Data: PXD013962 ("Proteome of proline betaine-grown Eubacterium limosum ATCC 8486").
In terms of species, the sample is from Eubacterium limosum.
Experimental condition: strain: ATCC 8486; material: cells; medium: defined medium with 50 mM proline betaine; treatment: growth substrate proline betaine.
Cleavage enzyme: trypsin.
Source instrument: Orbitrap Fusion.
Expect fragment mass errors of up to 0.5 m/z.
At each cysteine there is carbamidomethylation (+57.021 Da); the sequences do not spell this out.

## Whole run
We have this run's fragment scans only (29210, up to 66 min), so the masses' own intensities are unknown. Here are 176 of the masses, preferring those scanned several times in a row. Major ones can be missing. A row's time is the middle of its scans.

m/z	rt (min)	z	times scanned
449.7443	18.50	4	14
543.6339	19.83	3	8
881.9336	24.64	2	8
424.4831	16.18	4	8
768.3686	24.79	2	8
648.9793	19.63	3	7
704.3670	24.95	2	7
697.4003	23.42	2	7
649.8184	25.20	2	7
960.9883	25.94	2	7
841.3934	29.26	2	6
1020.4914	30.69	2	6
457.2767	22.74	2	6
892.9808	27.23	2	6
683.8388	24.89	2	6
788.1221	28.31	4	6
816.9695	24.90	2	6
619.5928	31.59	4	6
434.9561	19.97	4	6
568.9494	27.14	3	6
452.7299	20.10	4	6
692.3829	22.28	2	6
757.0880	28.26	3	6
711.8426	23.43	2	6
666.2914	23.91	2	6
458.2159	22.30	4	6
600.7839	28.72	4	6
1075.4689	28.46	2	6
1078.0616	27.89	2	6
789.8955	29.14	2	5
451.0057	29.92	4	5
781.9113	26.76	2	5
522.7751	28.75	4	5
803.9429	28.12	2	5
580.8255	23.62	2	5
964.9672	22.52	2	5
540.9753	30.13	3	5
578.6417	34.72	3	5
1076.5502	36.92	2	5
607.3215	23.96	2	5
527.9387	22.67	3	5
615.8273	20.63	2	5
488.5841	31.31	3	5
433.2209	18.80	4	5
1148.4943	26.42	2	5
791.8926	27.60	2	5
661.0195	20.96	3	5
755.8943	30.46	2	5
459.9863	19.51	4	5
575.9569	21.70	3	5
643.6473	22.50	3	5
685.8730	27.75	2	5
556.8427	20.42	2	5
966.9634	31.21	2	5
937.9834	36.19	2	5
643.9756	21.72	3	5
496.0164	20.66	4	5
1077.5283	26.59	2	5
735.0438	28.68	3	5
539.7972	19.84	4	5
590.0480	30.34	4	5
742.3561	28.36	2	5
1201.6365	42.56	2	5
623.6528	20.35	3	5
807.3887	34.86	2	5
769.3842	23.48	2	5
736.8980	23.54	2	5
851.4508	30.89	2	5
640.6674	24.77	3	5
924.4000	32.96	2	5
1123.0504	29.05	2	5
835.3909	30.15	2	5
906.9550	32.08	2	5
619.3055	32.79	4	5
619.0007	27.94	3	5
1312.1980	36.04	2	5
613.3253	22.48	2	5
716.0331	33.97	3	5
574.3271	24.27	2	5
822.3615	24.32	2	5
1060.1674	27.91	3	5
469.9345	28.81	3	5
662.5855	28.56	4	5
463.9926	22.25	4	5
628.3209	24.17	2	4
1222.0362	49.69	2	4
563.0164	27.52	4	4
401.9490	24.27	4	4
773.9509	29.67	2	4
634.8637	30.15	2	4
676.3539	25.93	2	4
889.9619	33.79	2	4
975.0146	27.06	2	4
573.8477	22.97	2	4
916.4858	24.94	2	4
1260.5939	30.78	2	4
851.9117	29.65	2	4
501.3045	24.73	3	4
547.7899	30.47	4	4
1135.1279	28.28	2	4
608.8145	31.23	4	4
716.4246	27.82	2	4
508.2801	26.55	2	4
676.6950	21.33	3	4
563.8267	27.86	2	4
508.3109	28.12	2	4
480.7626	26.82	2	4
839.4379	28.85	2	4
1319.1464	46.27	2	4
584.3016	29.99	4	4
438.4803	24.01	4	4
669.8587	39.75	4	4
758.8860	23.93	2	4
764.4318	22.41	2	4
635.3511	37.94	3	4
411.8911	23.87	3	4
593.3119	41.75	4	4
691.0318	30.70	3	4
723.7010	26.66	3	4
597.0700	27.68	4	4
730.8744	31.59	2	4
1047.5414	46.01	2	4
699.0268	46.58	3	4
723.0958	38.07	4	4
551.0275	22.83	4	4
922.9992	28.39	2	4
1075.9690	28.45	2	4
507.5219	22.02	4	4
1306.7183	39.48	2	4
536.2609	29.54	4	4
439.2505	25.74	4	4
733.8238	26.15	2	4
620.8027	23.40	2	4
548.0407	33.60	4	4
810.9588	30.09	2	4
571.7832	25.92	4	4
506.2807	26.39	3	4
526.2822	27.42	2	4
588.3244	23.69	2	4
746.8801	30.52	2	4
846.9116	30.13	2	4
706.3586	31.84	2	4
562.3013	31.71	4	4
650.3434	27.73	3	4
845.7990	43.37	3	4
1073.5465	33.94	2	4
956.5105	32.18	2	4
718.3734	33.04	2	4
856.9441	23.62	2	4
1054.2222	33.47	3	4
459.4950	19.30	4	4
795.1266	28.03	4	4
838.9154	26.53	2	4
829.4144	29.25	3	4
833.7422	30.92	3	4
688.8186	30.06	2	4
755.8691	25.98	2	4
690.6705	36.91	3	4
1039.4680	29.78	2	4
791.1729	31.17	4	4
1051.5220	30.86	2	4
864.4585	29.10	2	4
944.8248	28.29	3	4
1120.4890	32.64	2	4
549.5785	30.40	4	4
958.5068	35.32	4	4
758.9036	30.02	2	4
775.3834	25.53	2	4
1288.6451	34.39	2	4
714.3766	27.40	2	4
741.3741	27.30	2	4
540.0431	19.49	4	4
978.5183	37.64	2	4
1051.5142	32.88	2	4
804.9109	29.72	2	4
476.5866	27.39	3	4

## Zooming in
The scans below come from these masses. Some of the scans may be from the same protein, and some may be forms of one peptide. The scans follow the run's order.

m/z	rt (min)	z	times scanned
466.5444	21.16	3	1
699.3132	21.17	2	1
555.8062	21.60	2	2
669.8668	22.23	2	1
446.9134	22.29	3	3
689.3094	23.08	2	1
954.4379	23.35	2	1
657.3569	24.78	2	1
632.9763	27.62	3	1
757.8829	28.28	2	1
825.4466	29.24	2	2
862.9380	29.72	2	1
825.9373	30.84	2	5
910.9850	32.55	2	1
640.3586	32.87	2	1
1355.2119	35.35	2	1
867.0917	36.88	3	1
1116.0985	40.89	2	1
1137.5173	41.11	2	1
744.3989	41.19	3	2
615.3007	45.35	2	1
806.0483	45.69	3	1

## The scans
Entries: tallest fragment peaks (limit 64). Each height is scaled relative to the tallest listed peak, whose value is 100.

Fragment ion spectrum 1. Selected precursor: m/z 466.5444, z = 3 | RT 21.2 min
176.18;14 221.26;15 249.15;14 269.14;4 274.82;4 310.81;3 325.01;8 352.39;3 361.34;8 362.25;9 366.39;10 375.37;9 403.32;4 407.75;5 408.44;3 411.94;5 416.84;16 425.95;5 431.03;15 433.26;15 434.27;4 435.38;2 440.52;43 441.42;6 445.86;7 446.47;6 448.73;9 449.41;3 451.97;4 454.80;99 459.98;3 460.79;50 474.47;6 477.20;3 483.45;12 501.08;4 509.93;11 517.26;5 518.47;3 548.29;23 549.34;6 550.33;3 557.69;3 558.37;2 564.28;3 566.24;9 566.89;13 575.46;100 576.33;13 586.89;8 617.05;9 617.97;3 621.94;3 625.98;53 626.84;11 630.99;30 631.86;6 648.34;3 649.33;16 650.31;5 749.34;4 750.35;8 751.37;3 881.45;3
Assignments:
362.25,y3
433.26,y4
548.29,y5
649.33,y6
750.35,y7
881.45,y8
575.46,y10^2+
625.98,y11^2+
249.15,b2
517.26,b4
648.34,b5
749.34,b6
375.37,b6^2+
483.45,b8^2+
566.24,y10-H2O^2+
366.39,b6-H2O^2+
416.84,b7-H2O^2+
509.93,y9^2+ or b9-H2O^2+
460.79,parent-H2O^3+
434.27,y4 iso1
549.34,y5 iso1
650.31,y6 iso1
751.37,y7 iso1
Call: FTMHMTTDASQK [firm]

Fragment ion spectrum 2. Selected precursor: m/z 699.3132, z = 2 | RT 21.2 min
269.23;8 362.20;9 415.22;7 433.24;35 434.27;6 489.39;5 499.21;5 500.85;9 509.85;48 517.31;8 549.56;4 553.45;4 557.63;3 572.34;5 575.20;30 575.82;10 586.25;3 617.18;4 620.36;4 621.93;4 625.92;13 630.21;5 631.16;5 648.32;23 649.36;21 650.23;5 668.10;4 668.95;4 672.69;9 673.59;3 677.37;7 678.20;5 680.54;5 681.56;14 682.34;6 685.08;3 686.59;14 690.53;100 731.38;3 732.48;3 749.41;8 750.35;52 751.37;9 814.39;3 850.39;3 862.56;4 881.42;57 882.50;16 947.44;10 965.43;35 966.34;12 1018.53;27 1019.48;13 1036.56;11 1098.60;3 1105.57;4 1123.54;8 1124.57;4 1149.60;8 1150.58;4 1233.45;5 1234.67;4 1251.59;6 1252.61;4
Same neutral mass as scan 1, at another charge and at about the same time. The peaks in common include that scan's b5, b6, y4, y6, y7, y8, y10^2+ and y11^2+.
Assignments:
433.24,y4
649.36,y6
750.35,y7
881.42,y8
1018.53,y9
509.85,y9^2+
1149.60,y10
575.20,y10^2+
625.92,y11^2+
517.31,b4
648.32,b5
749.41,b6
850.39,b7
965.43,b8
1036.56,b9
1123.54,b10
1251.59,b11
415.22,y4-H2O
732.48,y7-H2O
500.85,y9-H2O^2+
499.21,b4-H2O
630.21,b5-H2O
731.38,b6-H2O
947.44,b8-H2O
1105.57,b10-H2O
489.39,a4
620.36,a5
362.20,y3 or b3-H2O
690.53,parent-H2O^2+
434.27,y4 iso1
650.23,y6 iso1
751.37,y7 iso1
882.50,y8 iso1
966.34,b8 iso1
1019.48,y9 iso1
1124.57,b10 iso1
1150.58,y10 iso1
1252.61,b11 iso1
Call: FTMHMTTDASQK [firm]

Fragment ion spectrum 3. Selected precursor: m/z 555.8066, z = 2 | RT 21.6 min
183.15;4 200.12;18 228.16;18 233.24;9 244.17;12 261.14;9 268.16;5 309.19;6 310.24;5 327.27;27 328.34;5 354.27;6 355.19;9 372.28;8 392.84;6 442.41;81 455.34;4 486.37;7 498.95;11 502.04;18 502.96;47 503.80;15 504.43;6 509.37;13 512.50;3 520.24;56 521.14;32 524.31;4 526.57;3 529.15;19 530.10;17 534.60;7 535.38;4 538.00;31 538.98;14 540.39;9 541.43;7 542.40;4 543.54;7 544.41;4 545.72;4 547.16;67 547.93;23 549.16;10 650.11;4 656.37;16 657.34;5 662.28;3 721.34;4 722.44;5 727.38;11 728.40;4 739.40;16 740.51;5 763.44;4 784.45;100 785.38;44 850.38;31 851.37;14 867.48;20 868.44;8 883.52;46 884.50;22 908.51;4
Assignments:
244.17,y2
372.28,y3
509.37,y4
656.37,y5
727.38,y6
784.45,y7
392.84,y7^2+
883.52,y8
442.41,y8^2+
498.95,y9^2+
228.16,b2
327.27,b3
455.34,b5
739.40,b7
867.48,b8
354.27,y3-H2O
355.19,y3-NH3
309.19,b3-H2O
721.34,b7-H2O
722.44,b7-NH3
200.12,a2
547.16,parent-H2O^2+
657.34,y5 iso1
728.40,y6 iso1
740.51,b7 iso1
785.38,y7 iso1
868.44,b8 iso1
884.50,y8 iso1
Call: NLVGAFHQPK [firm]

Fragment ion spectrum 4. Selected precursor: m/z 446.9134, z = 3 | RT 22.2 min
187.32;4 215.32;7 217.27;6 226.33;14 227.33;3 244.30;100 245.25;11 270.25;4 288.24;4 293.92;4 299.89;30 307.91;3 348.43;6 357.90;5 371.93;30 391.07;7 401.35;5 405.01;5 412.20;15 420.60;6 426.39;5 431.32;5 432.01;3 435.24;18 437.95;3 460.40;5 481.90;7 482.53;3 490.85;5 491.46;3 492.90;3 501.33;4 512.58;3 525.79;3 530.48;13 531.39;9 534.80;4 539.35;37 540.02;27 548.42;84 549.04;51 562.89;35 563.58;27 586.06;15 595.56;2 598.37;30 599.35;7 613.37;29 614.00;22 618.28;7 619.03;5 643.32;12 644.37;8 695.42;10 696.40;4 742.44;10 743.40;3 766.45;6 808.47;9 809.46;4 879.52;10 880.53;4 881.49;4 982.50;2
Assignments:
244.30,y2
460.40,y4
562.89,y10^2+
613.37,y11^2+
215.32,b2
695.42,b6
808.47,b7
879.52,b8
490.85,b9^2+
548.42,b10^2+
539.35,b10-H2O^2+
288.24,a3
696.40,b6 iso1
809.46,b7 iso1
880.53,b8 iso1
Call: ITTHIELATDPK [firm]

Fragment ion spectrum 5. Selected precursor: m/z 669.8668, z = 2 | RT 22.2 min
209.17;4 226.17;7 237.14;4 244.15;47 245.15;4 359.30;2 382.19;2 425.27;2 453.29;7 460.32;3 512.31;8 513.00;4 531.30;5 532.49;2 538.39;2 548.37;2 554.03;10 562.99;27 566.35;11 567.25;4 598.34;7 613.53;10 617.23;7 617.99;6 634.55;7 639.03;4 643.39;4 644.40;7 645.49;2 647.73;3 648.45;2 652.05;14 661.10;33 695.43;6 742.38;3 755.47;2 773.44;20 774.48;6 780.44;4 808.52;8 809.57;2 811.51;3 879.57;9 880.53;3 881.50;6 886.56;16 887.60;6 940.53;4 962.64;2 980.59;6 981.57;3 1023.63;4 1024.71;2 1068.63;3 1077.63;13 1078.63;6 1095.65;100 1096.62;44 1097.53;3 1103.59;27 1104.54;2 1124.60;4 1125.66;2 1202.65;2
The same neutral mass as scan 4, at another charge and at about the same time. Shared peaks include scan 4's b6, b7, b8, y2, y4, y10^2+ and y11^2+.
Assignments:
244.15,y2
359.30,y3
460.32,y4
531.30,y5
644.40,y6
773.44,y7
886.56,y8
1023.63,y9
512.31,y9^2+
1124.60,y10
562.99,y10^2+
613.53,y11^2+
453.29,b4
566.35,b5
695.43,b6
808.52,b7
879.57,b8
980.59,b9
1095.65,b10
226.17,y2-H2O
755.47,y7-H2O
554.03,y10-H2O^2+
548.37,b5-H2O
962.64,b9-H2O
1077.63,b10-H2O
425.27,a4
538.39,a5
661.10,parent-H2O^2+
532.49,y5 iso1
567.25,b5 iso1
645.49,y6 iso1
774.48,y7 iso1
809.57,b7 iso1
880.53,b8 iso1
887.60,y8 iso1
981.57,b9 iso1
1024.71,y9 iso1
1078.63,b10-H2O iso1
1096.62,b10 iso1
1125.66,y10 iso1
Call: ITTHIELATDPK [firm]

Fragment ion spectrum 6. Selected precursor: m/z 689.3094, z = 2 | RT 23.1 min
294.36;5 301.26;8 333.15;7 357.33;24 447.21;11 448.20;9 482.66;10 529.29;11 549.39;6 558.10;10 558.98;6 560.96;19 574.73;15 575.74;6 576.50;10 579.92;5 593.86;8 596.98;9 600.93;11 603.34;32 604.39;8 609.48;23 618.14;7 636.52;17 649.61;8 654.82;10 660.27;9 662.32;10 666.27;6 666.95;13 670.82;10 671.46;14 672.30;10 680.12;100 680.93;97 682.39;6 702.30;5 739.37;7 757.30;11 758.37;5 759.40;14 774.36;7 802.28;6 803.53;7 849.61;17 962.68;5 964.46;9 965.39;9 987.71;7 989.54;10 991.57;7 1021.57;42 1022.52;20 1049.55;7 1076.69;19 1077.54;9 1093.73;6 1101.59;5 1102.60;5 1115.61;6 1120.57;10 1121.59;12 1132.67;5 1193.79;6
Assignments:
333.15,y3
447.21,y4
576.50,y5
849.61,y7
964.46,y8
1021.57,y9
1120.57,y10
560.96,y10^2+
609.48,y11^2+
357.33,b3
529.29,b5
802.28,b7
1132.67,b10
1115.61,b10-NH3
774.36,a7
671.46,y6-H2O or b6-H2O
680.12,parent-H2O^2+
1022.52,y9 iso1
Call: CPVGDCLENSVK [firm]

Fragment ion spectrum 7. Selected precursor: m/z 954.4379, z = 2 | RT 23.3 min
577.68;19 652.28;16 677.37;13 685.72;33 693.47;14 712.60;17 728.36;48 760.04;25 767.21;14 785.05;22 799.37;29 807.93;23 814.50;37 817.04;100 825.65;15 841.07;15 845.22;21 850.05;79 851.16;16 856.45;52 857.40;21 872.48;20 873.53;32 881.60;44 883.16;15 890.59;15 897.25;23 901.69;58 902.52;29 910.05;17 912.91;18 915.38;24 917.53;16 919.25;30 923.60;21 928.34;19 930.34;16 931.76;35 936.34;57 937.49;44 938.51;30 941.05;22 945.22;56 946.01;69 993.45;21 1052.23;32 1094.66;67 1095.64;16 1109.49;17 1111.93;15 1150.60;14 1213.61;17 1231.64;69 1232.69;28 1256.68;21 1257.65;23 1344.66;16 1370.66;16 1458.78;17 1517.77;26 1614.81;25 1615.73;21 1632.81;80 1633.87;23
Assignments:
652.28,y5
799.37,y6
856.45,y7
993.45,y8
1094.66,y9
1231.64,y10
1344.66,y11
1458.78,y12
677.37,b6
814.50,b7
915.38,b8
1109.49,b10
1256.68,b11
1370.66,b12
1517.77,b13
1632.81,b14
817.04,b14^2+
881.60,b15^2+
1213.61,y10-H2O
1614.81,b14-H2O
945.22,parent-H2O^2+
857.40,y7 iso1
1095.64,y9 iso1
1232.69,y10 iso1
1633.87,b14 iso1
Call: GYTQNLHTHGFNFDEK [firm]

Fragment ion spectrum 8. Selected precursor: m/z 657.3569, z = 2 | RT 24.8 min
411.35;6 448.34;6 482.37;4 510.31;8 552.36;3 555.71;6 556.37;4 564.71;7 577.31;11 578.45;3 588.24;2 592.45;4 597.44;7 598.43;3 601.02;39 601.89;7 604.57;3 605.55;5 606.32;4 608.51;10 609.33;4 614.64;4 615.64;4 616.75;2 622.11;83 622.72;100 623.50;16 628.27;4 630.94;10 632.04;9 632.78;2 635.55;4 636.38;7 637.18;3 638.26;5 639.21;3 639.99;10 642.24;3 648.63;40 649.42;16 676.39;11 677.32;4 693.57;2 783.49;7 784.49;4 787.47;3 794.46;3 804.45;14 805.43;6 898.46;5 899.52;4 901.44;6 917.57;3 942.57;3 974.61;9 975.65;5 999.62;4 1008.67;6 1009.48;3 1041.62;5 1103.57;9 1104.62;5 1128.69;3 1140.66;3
Assignments:
448.34,y4
577.31,y5
676.39,y6
804.45,y7
917.57,y8
974.61,y9
1103.57,y10
601.02,y11^2+
510.31,b5
787.47,y7-NH3
482.37,a5
648.63,parent-H2O^2+
578.45,y5 iso1
677.32,y6 iso1
805.43,y7 iso1
975.65,y9 iso1
1104.62,y10 iso1
Call: LPEGLQVETTAR [firm]

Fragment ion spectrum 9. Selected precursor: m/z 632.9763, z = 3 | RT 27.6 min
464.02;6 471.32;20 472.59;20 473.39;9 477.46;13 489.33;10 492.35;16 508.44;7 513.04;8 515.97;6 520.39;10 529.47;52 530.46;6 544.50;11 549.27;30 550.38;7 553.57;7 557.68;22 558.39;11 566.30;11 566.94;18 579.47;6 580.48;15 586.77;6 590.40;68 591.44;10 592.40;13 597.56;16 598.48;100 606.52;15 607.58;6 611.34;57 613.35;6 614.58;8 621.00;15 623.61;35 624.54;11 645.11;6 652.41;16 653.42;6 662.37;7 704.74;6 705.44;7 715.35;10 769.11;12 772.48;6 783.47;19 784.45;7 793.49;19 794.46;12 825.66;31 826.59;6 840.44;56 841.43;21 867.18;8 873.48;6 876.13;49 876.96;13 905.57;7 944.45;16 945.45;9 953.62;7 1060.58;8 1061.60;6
Assignments:
489.33,y4
652.41,y5
783.47,y6
840.44,y7
953.62,y8
477.46,y8^2+
513.04,y9^2+
662.37,y12^2+
590.40,y16^3+
873.48,b8
944.45,b9
529.47,b10^2+
557.68,b11^2+
623.61,b12^2+
769.11,b14^2+
825.66,b15^2+
876.13,b16^2+
471.32,y4-H2O
520.39,b10-H2O^2+
653.42,y5 iso1
784.45,y6 iso1
841.43,y7 iso1
945.45,b9 iso1
Call: EYSHGEAVAIGMYQITK [firm]

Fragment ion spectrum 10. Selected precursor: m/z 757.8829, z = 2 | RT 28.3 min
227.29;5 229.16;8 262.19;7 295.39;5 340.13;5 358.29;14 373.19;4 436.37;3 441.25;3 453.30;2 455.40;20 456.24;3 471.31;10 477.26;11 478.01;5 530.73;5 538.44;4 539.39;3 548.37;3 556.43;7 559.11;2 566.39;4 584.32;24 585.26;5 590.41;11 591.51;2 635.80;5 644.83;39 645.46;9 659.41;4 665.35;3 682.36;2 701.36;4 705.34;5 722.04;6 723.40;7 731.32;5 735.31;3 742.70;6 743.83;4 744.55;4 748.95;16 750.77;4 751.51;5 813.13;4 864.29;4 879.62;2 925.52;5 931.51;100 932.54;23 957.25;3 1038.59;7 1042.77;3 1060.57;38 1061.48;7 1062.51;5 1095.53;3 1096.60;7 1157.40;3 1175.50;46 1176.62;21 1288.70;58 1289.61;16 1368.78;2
Assignments:
262.19,y2
477.26,y5
590.41,y6
705.34,y7
931.51,y9
1060.57,y10
1175.50,y11
1288.70,y12
644.83,y12^2+
701.36,y13^2+
227.29,b2
455.40,b4
584.32,b5
925.52,b8
1038.59,b9
1095.53,b10
1368.78,b13
566.39,b5-H2O
556.43,a5
748.95,parent-H2O^2+
456.24,b4 iso1
585.26,b5 iso1
591.51,y6 iso1
932.54,y9 iso1
1061.48,y10 iso1
1176.62,y11 iso1
1289.61,y12 iso1
Call: ILLDEPEDLGGTDK [firm]

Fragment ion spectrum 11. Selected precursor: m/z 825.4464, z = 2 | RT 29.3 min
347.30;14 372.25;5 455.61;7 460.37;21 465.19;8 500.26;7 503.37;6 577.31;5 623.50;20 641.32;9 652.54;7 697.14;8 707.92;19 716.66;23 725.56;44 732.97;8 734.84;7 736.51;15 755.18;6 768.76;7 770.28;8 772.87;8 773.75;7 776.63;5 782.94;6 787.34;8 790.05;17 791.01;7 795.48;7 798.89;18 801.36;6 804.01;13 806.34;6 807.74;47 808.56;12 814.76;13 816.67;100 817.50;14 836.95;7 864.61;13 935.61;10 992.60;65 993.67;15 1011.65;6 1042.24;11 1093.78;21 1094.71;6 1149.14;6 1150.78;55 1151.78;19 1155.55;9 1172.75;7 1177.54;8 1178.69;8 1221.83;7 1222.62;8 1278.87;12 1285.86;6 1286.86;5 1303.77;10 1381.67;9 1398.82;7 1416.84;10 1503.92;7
Assignments:
347.30,y3
460.37,y4
623.50,y5
736.51,y6
864.61,y7
935.61,y8
992.60,y9
1093.78,y10
1150.78,y11
1221.83,y12
1278.87,y13
697.14,y14^2+
725.56,y15^2+
372.25,b4
500.26,b6
1303.77,b14
1416.84,b15
1503.92,b16
716.66,y15-H2O^2+
641.32,b8-NH3
1172.75,b13-H2O
1285.86,b14-H2O
1398.82,b15-H2O
816.67,parent-H2O^2+
993.67,y9 iso1
1094.71,y10 iso1
1151.78,y11 iso1
Call: SIGNGAGTGAQLYLLSK [firm]

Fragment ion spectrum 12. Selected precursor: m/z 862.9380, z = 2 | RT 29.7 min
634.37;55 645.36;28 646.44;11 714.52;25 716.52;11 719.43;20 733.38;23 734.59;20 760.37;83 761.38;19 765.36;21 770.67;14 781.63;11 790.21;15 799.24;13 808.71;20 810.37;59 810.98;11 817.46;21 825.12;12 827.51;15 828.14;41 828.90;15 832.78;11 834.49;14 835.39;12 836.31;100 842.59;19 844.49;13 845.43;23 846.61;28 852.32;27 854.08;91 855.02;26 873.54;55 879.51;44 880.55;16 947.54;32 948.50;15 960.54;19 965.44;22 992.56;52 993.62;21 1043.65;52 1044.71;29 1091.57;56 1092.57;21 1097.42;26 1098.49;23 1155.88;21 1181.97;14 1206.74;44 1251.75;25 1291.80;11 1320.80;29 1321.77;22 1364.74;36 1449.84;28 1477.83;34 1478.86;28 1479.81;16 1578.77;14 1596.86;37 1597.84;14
Assignments:
765.36,y6
879.51,y7
992.56,y8
1206.74,y10
1320.80,y11
1449.84,y12
1596.86,y13
799.24,y13^2+
733.38,b6
846.61,b7
960.54,b8
1251.75,b10
1364.74,b11
1477.83,b12
1578.77,b13
634.37,b5 or y5
716.52,b6-NH3 or y12-H2O^2+
790.21,b13^2+ or y13-H2O^2+
1091.57,b9 or y9
854.08,parent-H2O^2+
880.55,y7 iso1
993.62,y8 iso1
1321.77,y11 iso1
1478.86,b12 iso1
1597.84,y13 iso1
Call: KFENDVLNMCIITK [firm]

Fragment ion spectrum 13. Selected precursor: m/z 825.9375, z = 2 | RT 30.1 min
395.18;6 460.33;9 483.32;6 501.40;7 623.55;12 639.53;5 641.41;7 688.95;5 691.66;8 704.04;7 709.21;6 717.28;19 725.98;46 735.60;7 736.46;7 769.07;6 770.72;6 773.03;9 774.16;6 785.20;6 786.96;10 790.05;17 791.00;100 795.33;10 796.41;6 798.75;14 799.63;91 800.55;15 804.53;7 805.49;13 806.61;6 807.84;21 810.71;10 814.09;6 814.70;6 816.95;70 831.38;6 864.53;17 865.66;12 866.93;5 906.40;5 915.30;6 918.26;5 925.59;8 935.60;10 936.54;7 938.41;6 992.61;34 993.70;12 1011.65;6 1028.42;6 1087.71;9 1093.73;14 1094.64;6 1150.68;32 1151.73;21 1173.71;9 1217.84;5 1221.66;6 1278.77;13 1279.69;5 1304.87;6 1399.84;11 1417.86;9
Relative to scan 11, the neutral mass is about 0.98 Da heavier. The peaks in common include that scan's y7, y8, y9, y10, y11, y12, y13 and y15^2+.
Assignments:
460.33,y4
623.55,y5
736.46,y6
864.53,y7
935.60,y8
992.61,y9
1093.73,y10
1150.68,y11
1221.66,y12
1278.77,y13
725.98,y15^2+
501.40,b6
915.30,b11
1028.42,b12
1417.86,b15
483.32,b6-H2O
641.41,b8-H2O
1011.65,b12-NH3
1399.84,b15-H2O
816.95,parent-H2O^2+
865.66,y7 iso1
936.54,y8 iso1
993.70,y9 iso1
1094.64,y10 iso1
1151.73,y11 iso1
1279.69,y13 iso1
Call: SIGN(deam)GAGTGAQLYLLSK [good]

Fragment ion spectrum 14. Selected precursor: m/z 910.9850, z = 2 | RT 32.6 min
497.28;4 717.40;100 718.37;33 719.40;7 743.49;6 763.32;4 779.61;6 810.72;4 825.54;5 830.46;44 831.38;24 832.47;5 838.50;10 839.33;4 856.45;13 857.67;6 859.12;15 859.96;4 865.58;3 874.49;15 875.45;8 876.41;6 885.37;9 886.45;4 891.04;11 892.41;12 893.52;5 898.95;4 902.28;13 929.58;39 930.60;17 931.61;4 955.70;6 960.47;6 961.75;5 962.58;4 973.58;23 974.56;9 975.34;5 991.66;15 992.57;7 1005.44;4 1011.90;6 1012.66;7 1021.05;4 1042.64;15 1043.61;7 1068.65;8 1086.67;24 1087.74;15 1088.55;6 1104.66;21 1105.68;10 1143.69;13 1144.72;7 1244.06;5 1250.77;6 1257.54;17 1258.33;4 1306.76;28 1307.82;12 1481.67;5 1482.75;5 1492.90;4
Assignments:
717.40,y7
830.46,y8
929.58,y9
1042.64,y10
1143.69,y11
1306.76,y12
1492.90,y14
892.41,b9
991.66,b10
1104.66,b11
497.28,b6-H2O
874.49,b9-H2O
973.58,b10-H2O
1086.67,b11-H2O
902.28,parent-H2O^2+
718.37,y7 iso1
831.38,y8 iso1
875.45,b9-H2O iso1
893.52,b9 iso1
930.60,y9 iso1
974.56,b10-H2O iso1
992.57,b10 iso1
1043.61,y10 iso1
1087.74,b11-H2O iso1
1105.68,b11 iso1
1144.72,y11 iso1
1307.82,y12 iso1
Call: SLGASVYTLVIPAGEESK [tentative]; SLGASVYTIVIPAGEESK [tentative]
Mass alone cannot separate the I and L versions.

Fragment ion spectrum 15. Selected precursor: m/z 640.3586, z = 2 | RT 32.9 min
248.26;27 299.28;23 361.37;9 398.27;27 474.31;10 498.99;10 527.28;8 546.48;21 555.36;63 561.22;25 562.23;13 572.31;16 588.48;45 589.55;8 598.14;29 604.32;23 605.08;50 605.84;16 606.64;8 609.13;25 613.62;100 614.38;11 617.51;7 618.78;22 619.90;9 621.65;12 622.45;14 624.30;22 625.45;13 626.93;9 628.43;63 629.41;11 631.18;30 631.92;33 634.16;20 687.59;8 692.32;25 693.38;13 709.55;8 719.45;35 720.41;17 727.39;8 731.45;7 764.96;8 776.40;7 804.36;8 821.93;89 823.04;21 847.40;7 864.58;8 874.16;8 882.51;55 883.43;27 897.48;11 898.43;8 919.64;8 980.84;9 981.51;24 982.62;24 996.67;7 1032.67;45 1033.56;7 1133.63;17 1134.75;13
Assignments:
248.26,y2
361.37,y3
474.31,y4
588.48,y5
719.45,y6
882.51,y7
981.51,y8
555.36,y9^2+
299.28,b3
398.27,b4
561.22,b5
692.32,b6
919.64,b8
1032.67,b9
1133.63,b10
864.58,y7-H2O
631.18,parent-H2O^2+
589.55,y5 iso1
693.38,b6 iso1
720.41,y6 iso1
883.43,y7 iso1
1033.56,b9 iso1
1134.75,b10 iso1
Call: GLQVYMNILTK [firm]

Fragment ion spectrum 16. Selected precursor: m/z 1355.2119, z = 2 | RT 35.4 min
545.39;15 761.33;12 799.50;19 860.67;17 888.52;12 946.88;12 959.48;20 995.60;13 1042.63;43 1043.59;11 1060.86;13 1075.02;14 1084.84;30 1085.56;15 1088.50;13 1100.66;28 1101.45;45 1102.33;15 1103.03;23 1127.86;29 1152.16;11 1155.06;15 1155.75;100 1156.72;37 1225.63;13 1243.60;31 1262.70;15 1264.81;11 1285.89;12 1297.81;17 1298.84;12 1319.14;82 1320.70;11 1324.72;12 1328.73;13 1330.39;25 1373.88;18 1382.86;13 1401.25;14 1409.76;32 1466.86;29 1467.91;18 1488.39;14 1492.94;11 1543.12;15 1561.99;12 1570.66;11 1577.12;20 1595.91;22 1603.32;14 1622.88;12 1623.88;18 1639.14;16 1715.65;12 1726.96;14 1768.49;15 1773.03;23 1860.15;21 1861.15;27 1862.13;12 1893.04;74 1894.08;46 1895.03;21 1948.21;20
Assignments:
545.39,y5
761.33,y7
860.67,y8
1409.76,y15
1466.86,y16
1595.91,y17
1893.04,y20
1084.84,y22^2+
1297.81,y26^2+
1948.21,b20
799.50,b7-NH3
1225.63,b11-NH3
1467.91,y16 iso1
1894.08,y20 iso1
Call: NTLLVFQPAEEGPGGAGPIVESGVLEK at M+1 [good]

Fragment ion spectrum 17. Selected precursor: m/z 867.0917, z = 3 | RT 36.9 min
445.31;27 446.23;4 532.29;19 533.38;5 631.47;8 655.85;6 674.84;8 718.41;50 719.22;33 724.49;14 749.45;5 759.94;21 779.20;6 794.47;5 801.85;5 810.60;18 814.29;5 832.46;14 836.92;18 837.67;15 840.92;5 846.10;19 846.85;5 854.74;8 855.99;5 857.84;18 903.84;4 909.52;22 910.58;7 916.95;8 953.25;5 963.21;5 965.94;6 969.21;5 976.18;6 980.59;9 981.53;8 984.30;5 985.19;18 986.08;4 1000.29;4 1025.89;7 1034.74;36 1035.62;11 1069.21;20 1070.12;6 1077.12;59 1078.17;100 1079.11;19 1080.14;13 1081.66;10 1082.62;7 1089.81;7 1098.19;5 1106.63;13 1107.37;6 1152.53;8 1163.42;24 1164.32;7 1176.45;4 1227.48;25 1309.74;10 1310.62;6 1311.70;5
Assignments:
445.31,y4
532.29,y5
631.47,y6
794.47,y7
909.52,y8
980.59,y9
1081.66,y10
1152.53,y11
718.41,y14^2+
832.46,y16^2+
674.84,b14^2+
724.49,b15^2+
759.94,b16^2+
810.60,b17^2+
846.10,b18^2+
985.19,b20^2+
1034.74,b21^2+
1078.17,b22^2+
1106.63,b23^2+
1163.42,b24^2+
1227.48,b25^2+
836.92,b18-H2O^2+
1069.21,b22-H2O^2+
446.23,y4 iso1
533.38,y5 iso1
910.58,y8 iso1
1082.62,y10 iso1
Call: SGHAADPDQGIDAIVATADYVSGLQK [firm]

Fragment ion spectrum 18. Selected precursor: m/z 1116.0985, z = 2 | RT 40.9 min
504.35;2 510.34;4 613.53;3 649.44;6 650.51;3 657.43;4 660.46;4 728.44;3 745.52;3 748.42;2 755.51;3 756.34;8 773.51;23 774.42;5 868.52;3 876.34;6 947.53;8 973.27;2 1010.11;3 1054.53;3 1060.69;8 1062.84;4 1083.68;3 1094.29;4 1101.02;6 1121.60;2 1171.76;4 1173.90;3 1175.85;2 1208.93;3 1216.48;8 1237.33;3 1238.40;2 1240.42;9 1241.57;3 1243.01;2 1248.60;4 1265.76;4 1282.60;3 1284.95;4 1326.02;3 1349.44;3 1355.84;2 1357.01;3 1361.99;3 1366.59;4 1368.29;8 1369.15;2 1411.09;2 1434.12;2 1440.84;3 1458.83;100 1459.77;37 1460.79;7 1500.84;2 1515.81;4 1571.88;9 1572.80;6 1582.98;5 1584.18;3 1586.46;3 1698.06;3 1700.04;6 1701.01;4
Assignments:
649.44,y7
748.42,y8
947.53,y10
1060.69,y11
1458.83,y15
1571.88,y16
1700.04,y17
660.46,b6
773.51,b7
1171.76,b11
1284.95,b12
1355.84,b13
1582.98,b15
1698.06,b16
1440.84,y15-H2O
755.51,b7-H2O
504.35,a5
745.52,a7
650.51,y7 iso1
774.42,b7 iso1
1459.77,y15 iso1
1572.80,y16 iso1
1584.18,b15 iso1
1701.01,y17 iso1
Call: GIDFVQIPTSLLAQVDSSVGGK [firm]

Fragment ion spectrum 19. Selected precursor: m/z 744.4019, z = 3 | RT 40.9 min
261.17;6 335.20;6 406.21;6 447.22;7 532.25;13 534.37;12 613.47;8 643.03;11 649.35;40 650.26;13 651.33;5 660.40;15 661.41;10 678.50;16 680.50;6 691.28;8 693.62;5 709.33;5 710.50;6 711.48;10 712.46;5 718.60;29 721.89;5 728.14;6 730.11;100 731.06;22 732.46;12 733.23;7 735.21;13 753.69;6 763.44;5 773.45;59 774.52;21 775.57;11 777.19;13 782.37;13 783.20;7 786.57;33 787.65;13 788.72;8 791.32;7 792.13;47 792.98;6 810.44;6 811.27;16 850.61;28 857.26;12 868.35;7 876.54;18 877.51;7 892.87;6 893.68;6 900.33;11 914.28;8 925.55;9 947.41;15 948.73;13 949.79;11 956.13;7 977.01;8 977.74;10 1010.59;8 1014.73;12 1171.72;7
The same neutral mass as scan 18, at another charge and at about the same time. Shared peaks include scan 18's b6, b7, b11, y7 and y10.
Assignments:
261.17,y3
447.22,y5
534.37,y6
649.35,y7
876.54,y9
947.41,y10
730.11,y15^2+
786.57,y16^2+
850.61,y17^2+
900.33,y18^2+
532.25,b5
660.40,b6
773.45,b7
1171.72,b11
643.03,b12^2+
678.50,b13^2+
792.13,b15^2+
1014.73,b20^2+
977.01,b19-H2O^2+
650.26,y7 iso1
774.52,b7 iso1
877.51,y9 iso1
Call: GIDFVQIPTSLLAQVDSSVGGK [firm]

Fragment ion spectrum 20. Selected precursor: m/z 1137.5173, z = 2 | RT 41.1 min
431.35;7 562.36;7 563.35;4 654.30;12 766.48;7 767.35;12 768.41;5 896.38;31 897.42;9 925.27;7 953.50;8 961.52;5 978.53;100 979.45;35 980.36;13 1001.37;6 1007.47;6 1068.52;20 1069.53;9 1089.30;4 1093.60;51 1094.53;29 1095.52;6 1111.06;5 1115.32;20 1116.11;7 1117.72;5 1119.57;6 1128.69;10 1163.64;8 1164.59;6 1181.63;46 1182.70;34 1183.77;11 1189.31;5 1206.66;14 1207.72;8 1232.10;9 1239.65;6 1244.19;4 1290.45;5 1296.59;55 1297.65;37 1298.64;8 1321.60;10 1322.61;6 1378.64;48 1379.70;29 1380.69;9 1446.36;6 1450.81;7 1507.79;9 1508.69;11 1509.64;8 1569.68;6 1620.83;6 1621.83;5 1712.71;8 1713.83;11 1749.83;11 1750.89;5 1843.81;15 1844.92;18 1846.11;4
Assignments:
431.35,y4
562.36,y5
766.48,y7
978.53,y9
1093.60,y10
1206.66,y11
1321.60,y12
1378.64,y13
1507.79,y14
1620.83,y15
1749.83,y16
654.30,b5
767.35,b6
896.38,b7
953.50,b8
1068.52,b9
1181.63,b10
1296.59,b11
1508.69,b13
1712.71,b15
1843.81,b16
961.52,y9-NH3
1163.64,b10-H2O
1128.69,parent-H2O^2+
768.41,b6 iso1
897.42,b7 iso1
979.45,y9 iso1
1069.53,b9 iso1
1094.53,y10 iso1
1182.70,b10 iso1
1207.72,y11 iso1
1297.65,b11 iso1
1322.61,y12 iso1
1379.70,y13 iso1
1509.64,b13 iso1
1621.83,y15 iso1
1750.89,y16 iso1
1844.92,b16 iso1
Call: DFYVELEGDLDPDGFMGLNK [firm]

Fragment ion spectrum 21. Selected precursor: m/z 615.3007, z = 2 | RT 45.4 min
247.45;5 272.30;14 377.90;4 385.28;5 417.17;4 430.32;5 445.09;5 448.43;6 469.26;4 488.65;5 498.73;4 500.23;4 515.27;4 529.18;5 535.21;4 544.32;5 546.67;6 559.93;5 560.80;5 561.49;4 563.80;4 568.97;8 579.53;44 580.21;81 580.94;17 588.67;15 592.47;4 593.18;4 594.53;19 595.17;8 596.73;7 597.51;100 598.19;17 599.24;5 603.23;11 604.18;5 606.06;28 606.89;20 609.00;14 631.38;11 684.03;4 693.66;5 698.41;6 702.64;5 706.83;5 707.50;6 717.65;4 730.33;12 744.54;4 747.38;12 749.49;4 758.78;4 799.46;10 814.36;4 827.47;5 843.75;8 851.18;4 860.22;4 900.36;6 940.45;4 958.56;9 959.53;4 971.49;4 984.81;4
Assignments:
272.30,y2
385.28,y3
730.33,y6
843.75,y7
971.49,y9
500.23,b5
958.56,b9
827.47,b8-H2O
940.45,b9-H2O
959.53,b9 iso1
Call: EEAGICNAIPR [good]

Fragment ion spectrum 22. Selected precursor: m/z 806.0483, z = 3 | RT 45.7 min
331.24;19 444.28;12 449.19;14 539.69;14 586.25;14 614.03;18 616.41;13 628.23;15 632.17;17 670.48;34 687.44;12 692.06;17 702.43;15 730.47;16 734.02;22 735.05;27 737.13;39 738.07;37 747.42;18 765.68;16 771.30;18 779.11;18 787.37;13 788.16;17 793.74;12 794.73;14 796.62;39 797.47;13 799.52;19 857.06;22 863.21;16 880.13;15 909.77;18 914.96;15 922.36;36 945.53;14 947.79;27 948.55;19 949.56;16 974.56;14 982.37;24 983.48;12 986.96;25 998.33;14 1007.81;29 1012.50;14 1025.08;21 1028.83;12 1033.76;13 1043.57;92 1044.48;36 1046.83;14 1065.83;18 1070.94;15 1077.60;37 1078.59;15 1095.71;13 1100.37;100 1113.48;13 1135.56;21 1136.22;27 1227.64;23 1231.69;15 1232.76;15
Assignments:
331.24,y3
444.28,y4
702.43,y6
1077.60,y9
449.19,b4
998.33,b8
1113.48,b9
614.03,b10^2+
670.48,b11^2+
735.05,b12^2+
922.36,b15^2+
986.96,b16^2+
1043.57,b17^2+
1100.37,b18^2+
1135.56,b19^2+
1078.59,y9 iso1
Call: LMGFEYQEDLLEDMEEIIAK [good]

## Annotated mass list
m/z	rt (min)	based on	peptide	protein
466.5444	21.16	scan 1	FTMHMTTDASQK	OsmC family protein (A0AAC9QXY7)
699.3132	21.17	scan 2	FTMHMTTDASQK	OsmC family protein (A0AAC9QXY7)
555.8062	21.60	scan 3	NLVGAFHQPK	aroB
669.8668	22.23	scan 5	ITTHIELATDPK	ramQ
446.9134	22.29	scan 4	ITTHIELATDPK	ramQ
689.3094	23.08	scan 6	CPVGDCLENSVK	OsmC family protein (A0AAC9QXY7)
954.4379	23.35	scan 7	GYTQNLHTHGFNFDEK	Amidohydrolase (A0AAC9W3C4)
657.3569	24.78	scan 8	LPEGLQVETTAR	OsmC family protein (A0AAC9QXY7)
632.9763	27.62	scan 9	EYSHGEAVAIGMYQITK	aroB
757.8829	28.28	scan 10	ILLDEPEDLGGTDK	OsmC family protein (A0AAC9QXY7)
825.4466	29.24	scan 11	SIGNGAGTGAQLYLLSK	ramQ
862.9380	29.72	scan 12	KFENDVLNMCIITK	aroB
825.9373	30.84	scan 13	SIGN(deam)GAGTGAQLYLLSK	ramQ
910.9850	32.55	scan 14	SLGASVYTLVIPAGEESK (I or L uncertain)	aroB
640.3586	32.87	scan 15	GLQVYMNILTK	Amidohydrolase (A0AAC9W3C4)
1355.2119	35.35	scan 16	NTLLVFQPAEEGPGGAGPIVESGVLEK at M+1	Amidohydrolase (A0AAC9W3C4)
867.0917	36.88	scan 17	SGHAADPDQGIDAIVATADYVSGLQK	Amidohydrolase (A0AAC9W3C4)
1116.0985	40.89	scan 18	GIDFVQIPTSLLAQVDSSVGGK	aroB
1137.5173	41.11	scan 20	DFYVELEGDLDPDGFMGLNK	OsmC family protein (A0AAC9QXY7)
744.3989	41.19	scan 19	GIDFVQIPTSLLAQVDSSVGGK	aroB
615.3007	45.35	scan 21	EEAGICNAIPR	ramQ
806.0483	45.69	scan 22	LMGFEYQEDLLEDMEEIIAK	aroB

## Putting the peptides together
- Scans 1, 2, 6, 8, 10 and 20: 5 peptides of OsmC family protein (B2M23_19670, A0AAC9QXY7). These scans cover residues 12-23, 27-40, 73-92, 103-114 and 127-138 of its 149 residues.
- Scans 3, 9, 12, 14, 18, 19 and 22: 6 peptides of 3-dehydroquinate synthase (aroB, A0AAC9QQY9). These scans cover residues 61-78, 123-144, 154-163, 202-221, 261-277 and 323-336 of its 355 residues.
- Scans 4, 5, 11, 13 and 21: 3 peptides of Corrinoid activation enzyme RamQ (ramQ, P0DX10). These scans cover residues 537-576 of its 593 residues.
- Scans 7, 15, 16 and 17: 4 peptides of Amidohydrolase (B2M23_10380, A0AAC9W3C4). These scans cover residues 133-159, 201-226, 359-374 and 379-389 of its 395 residues.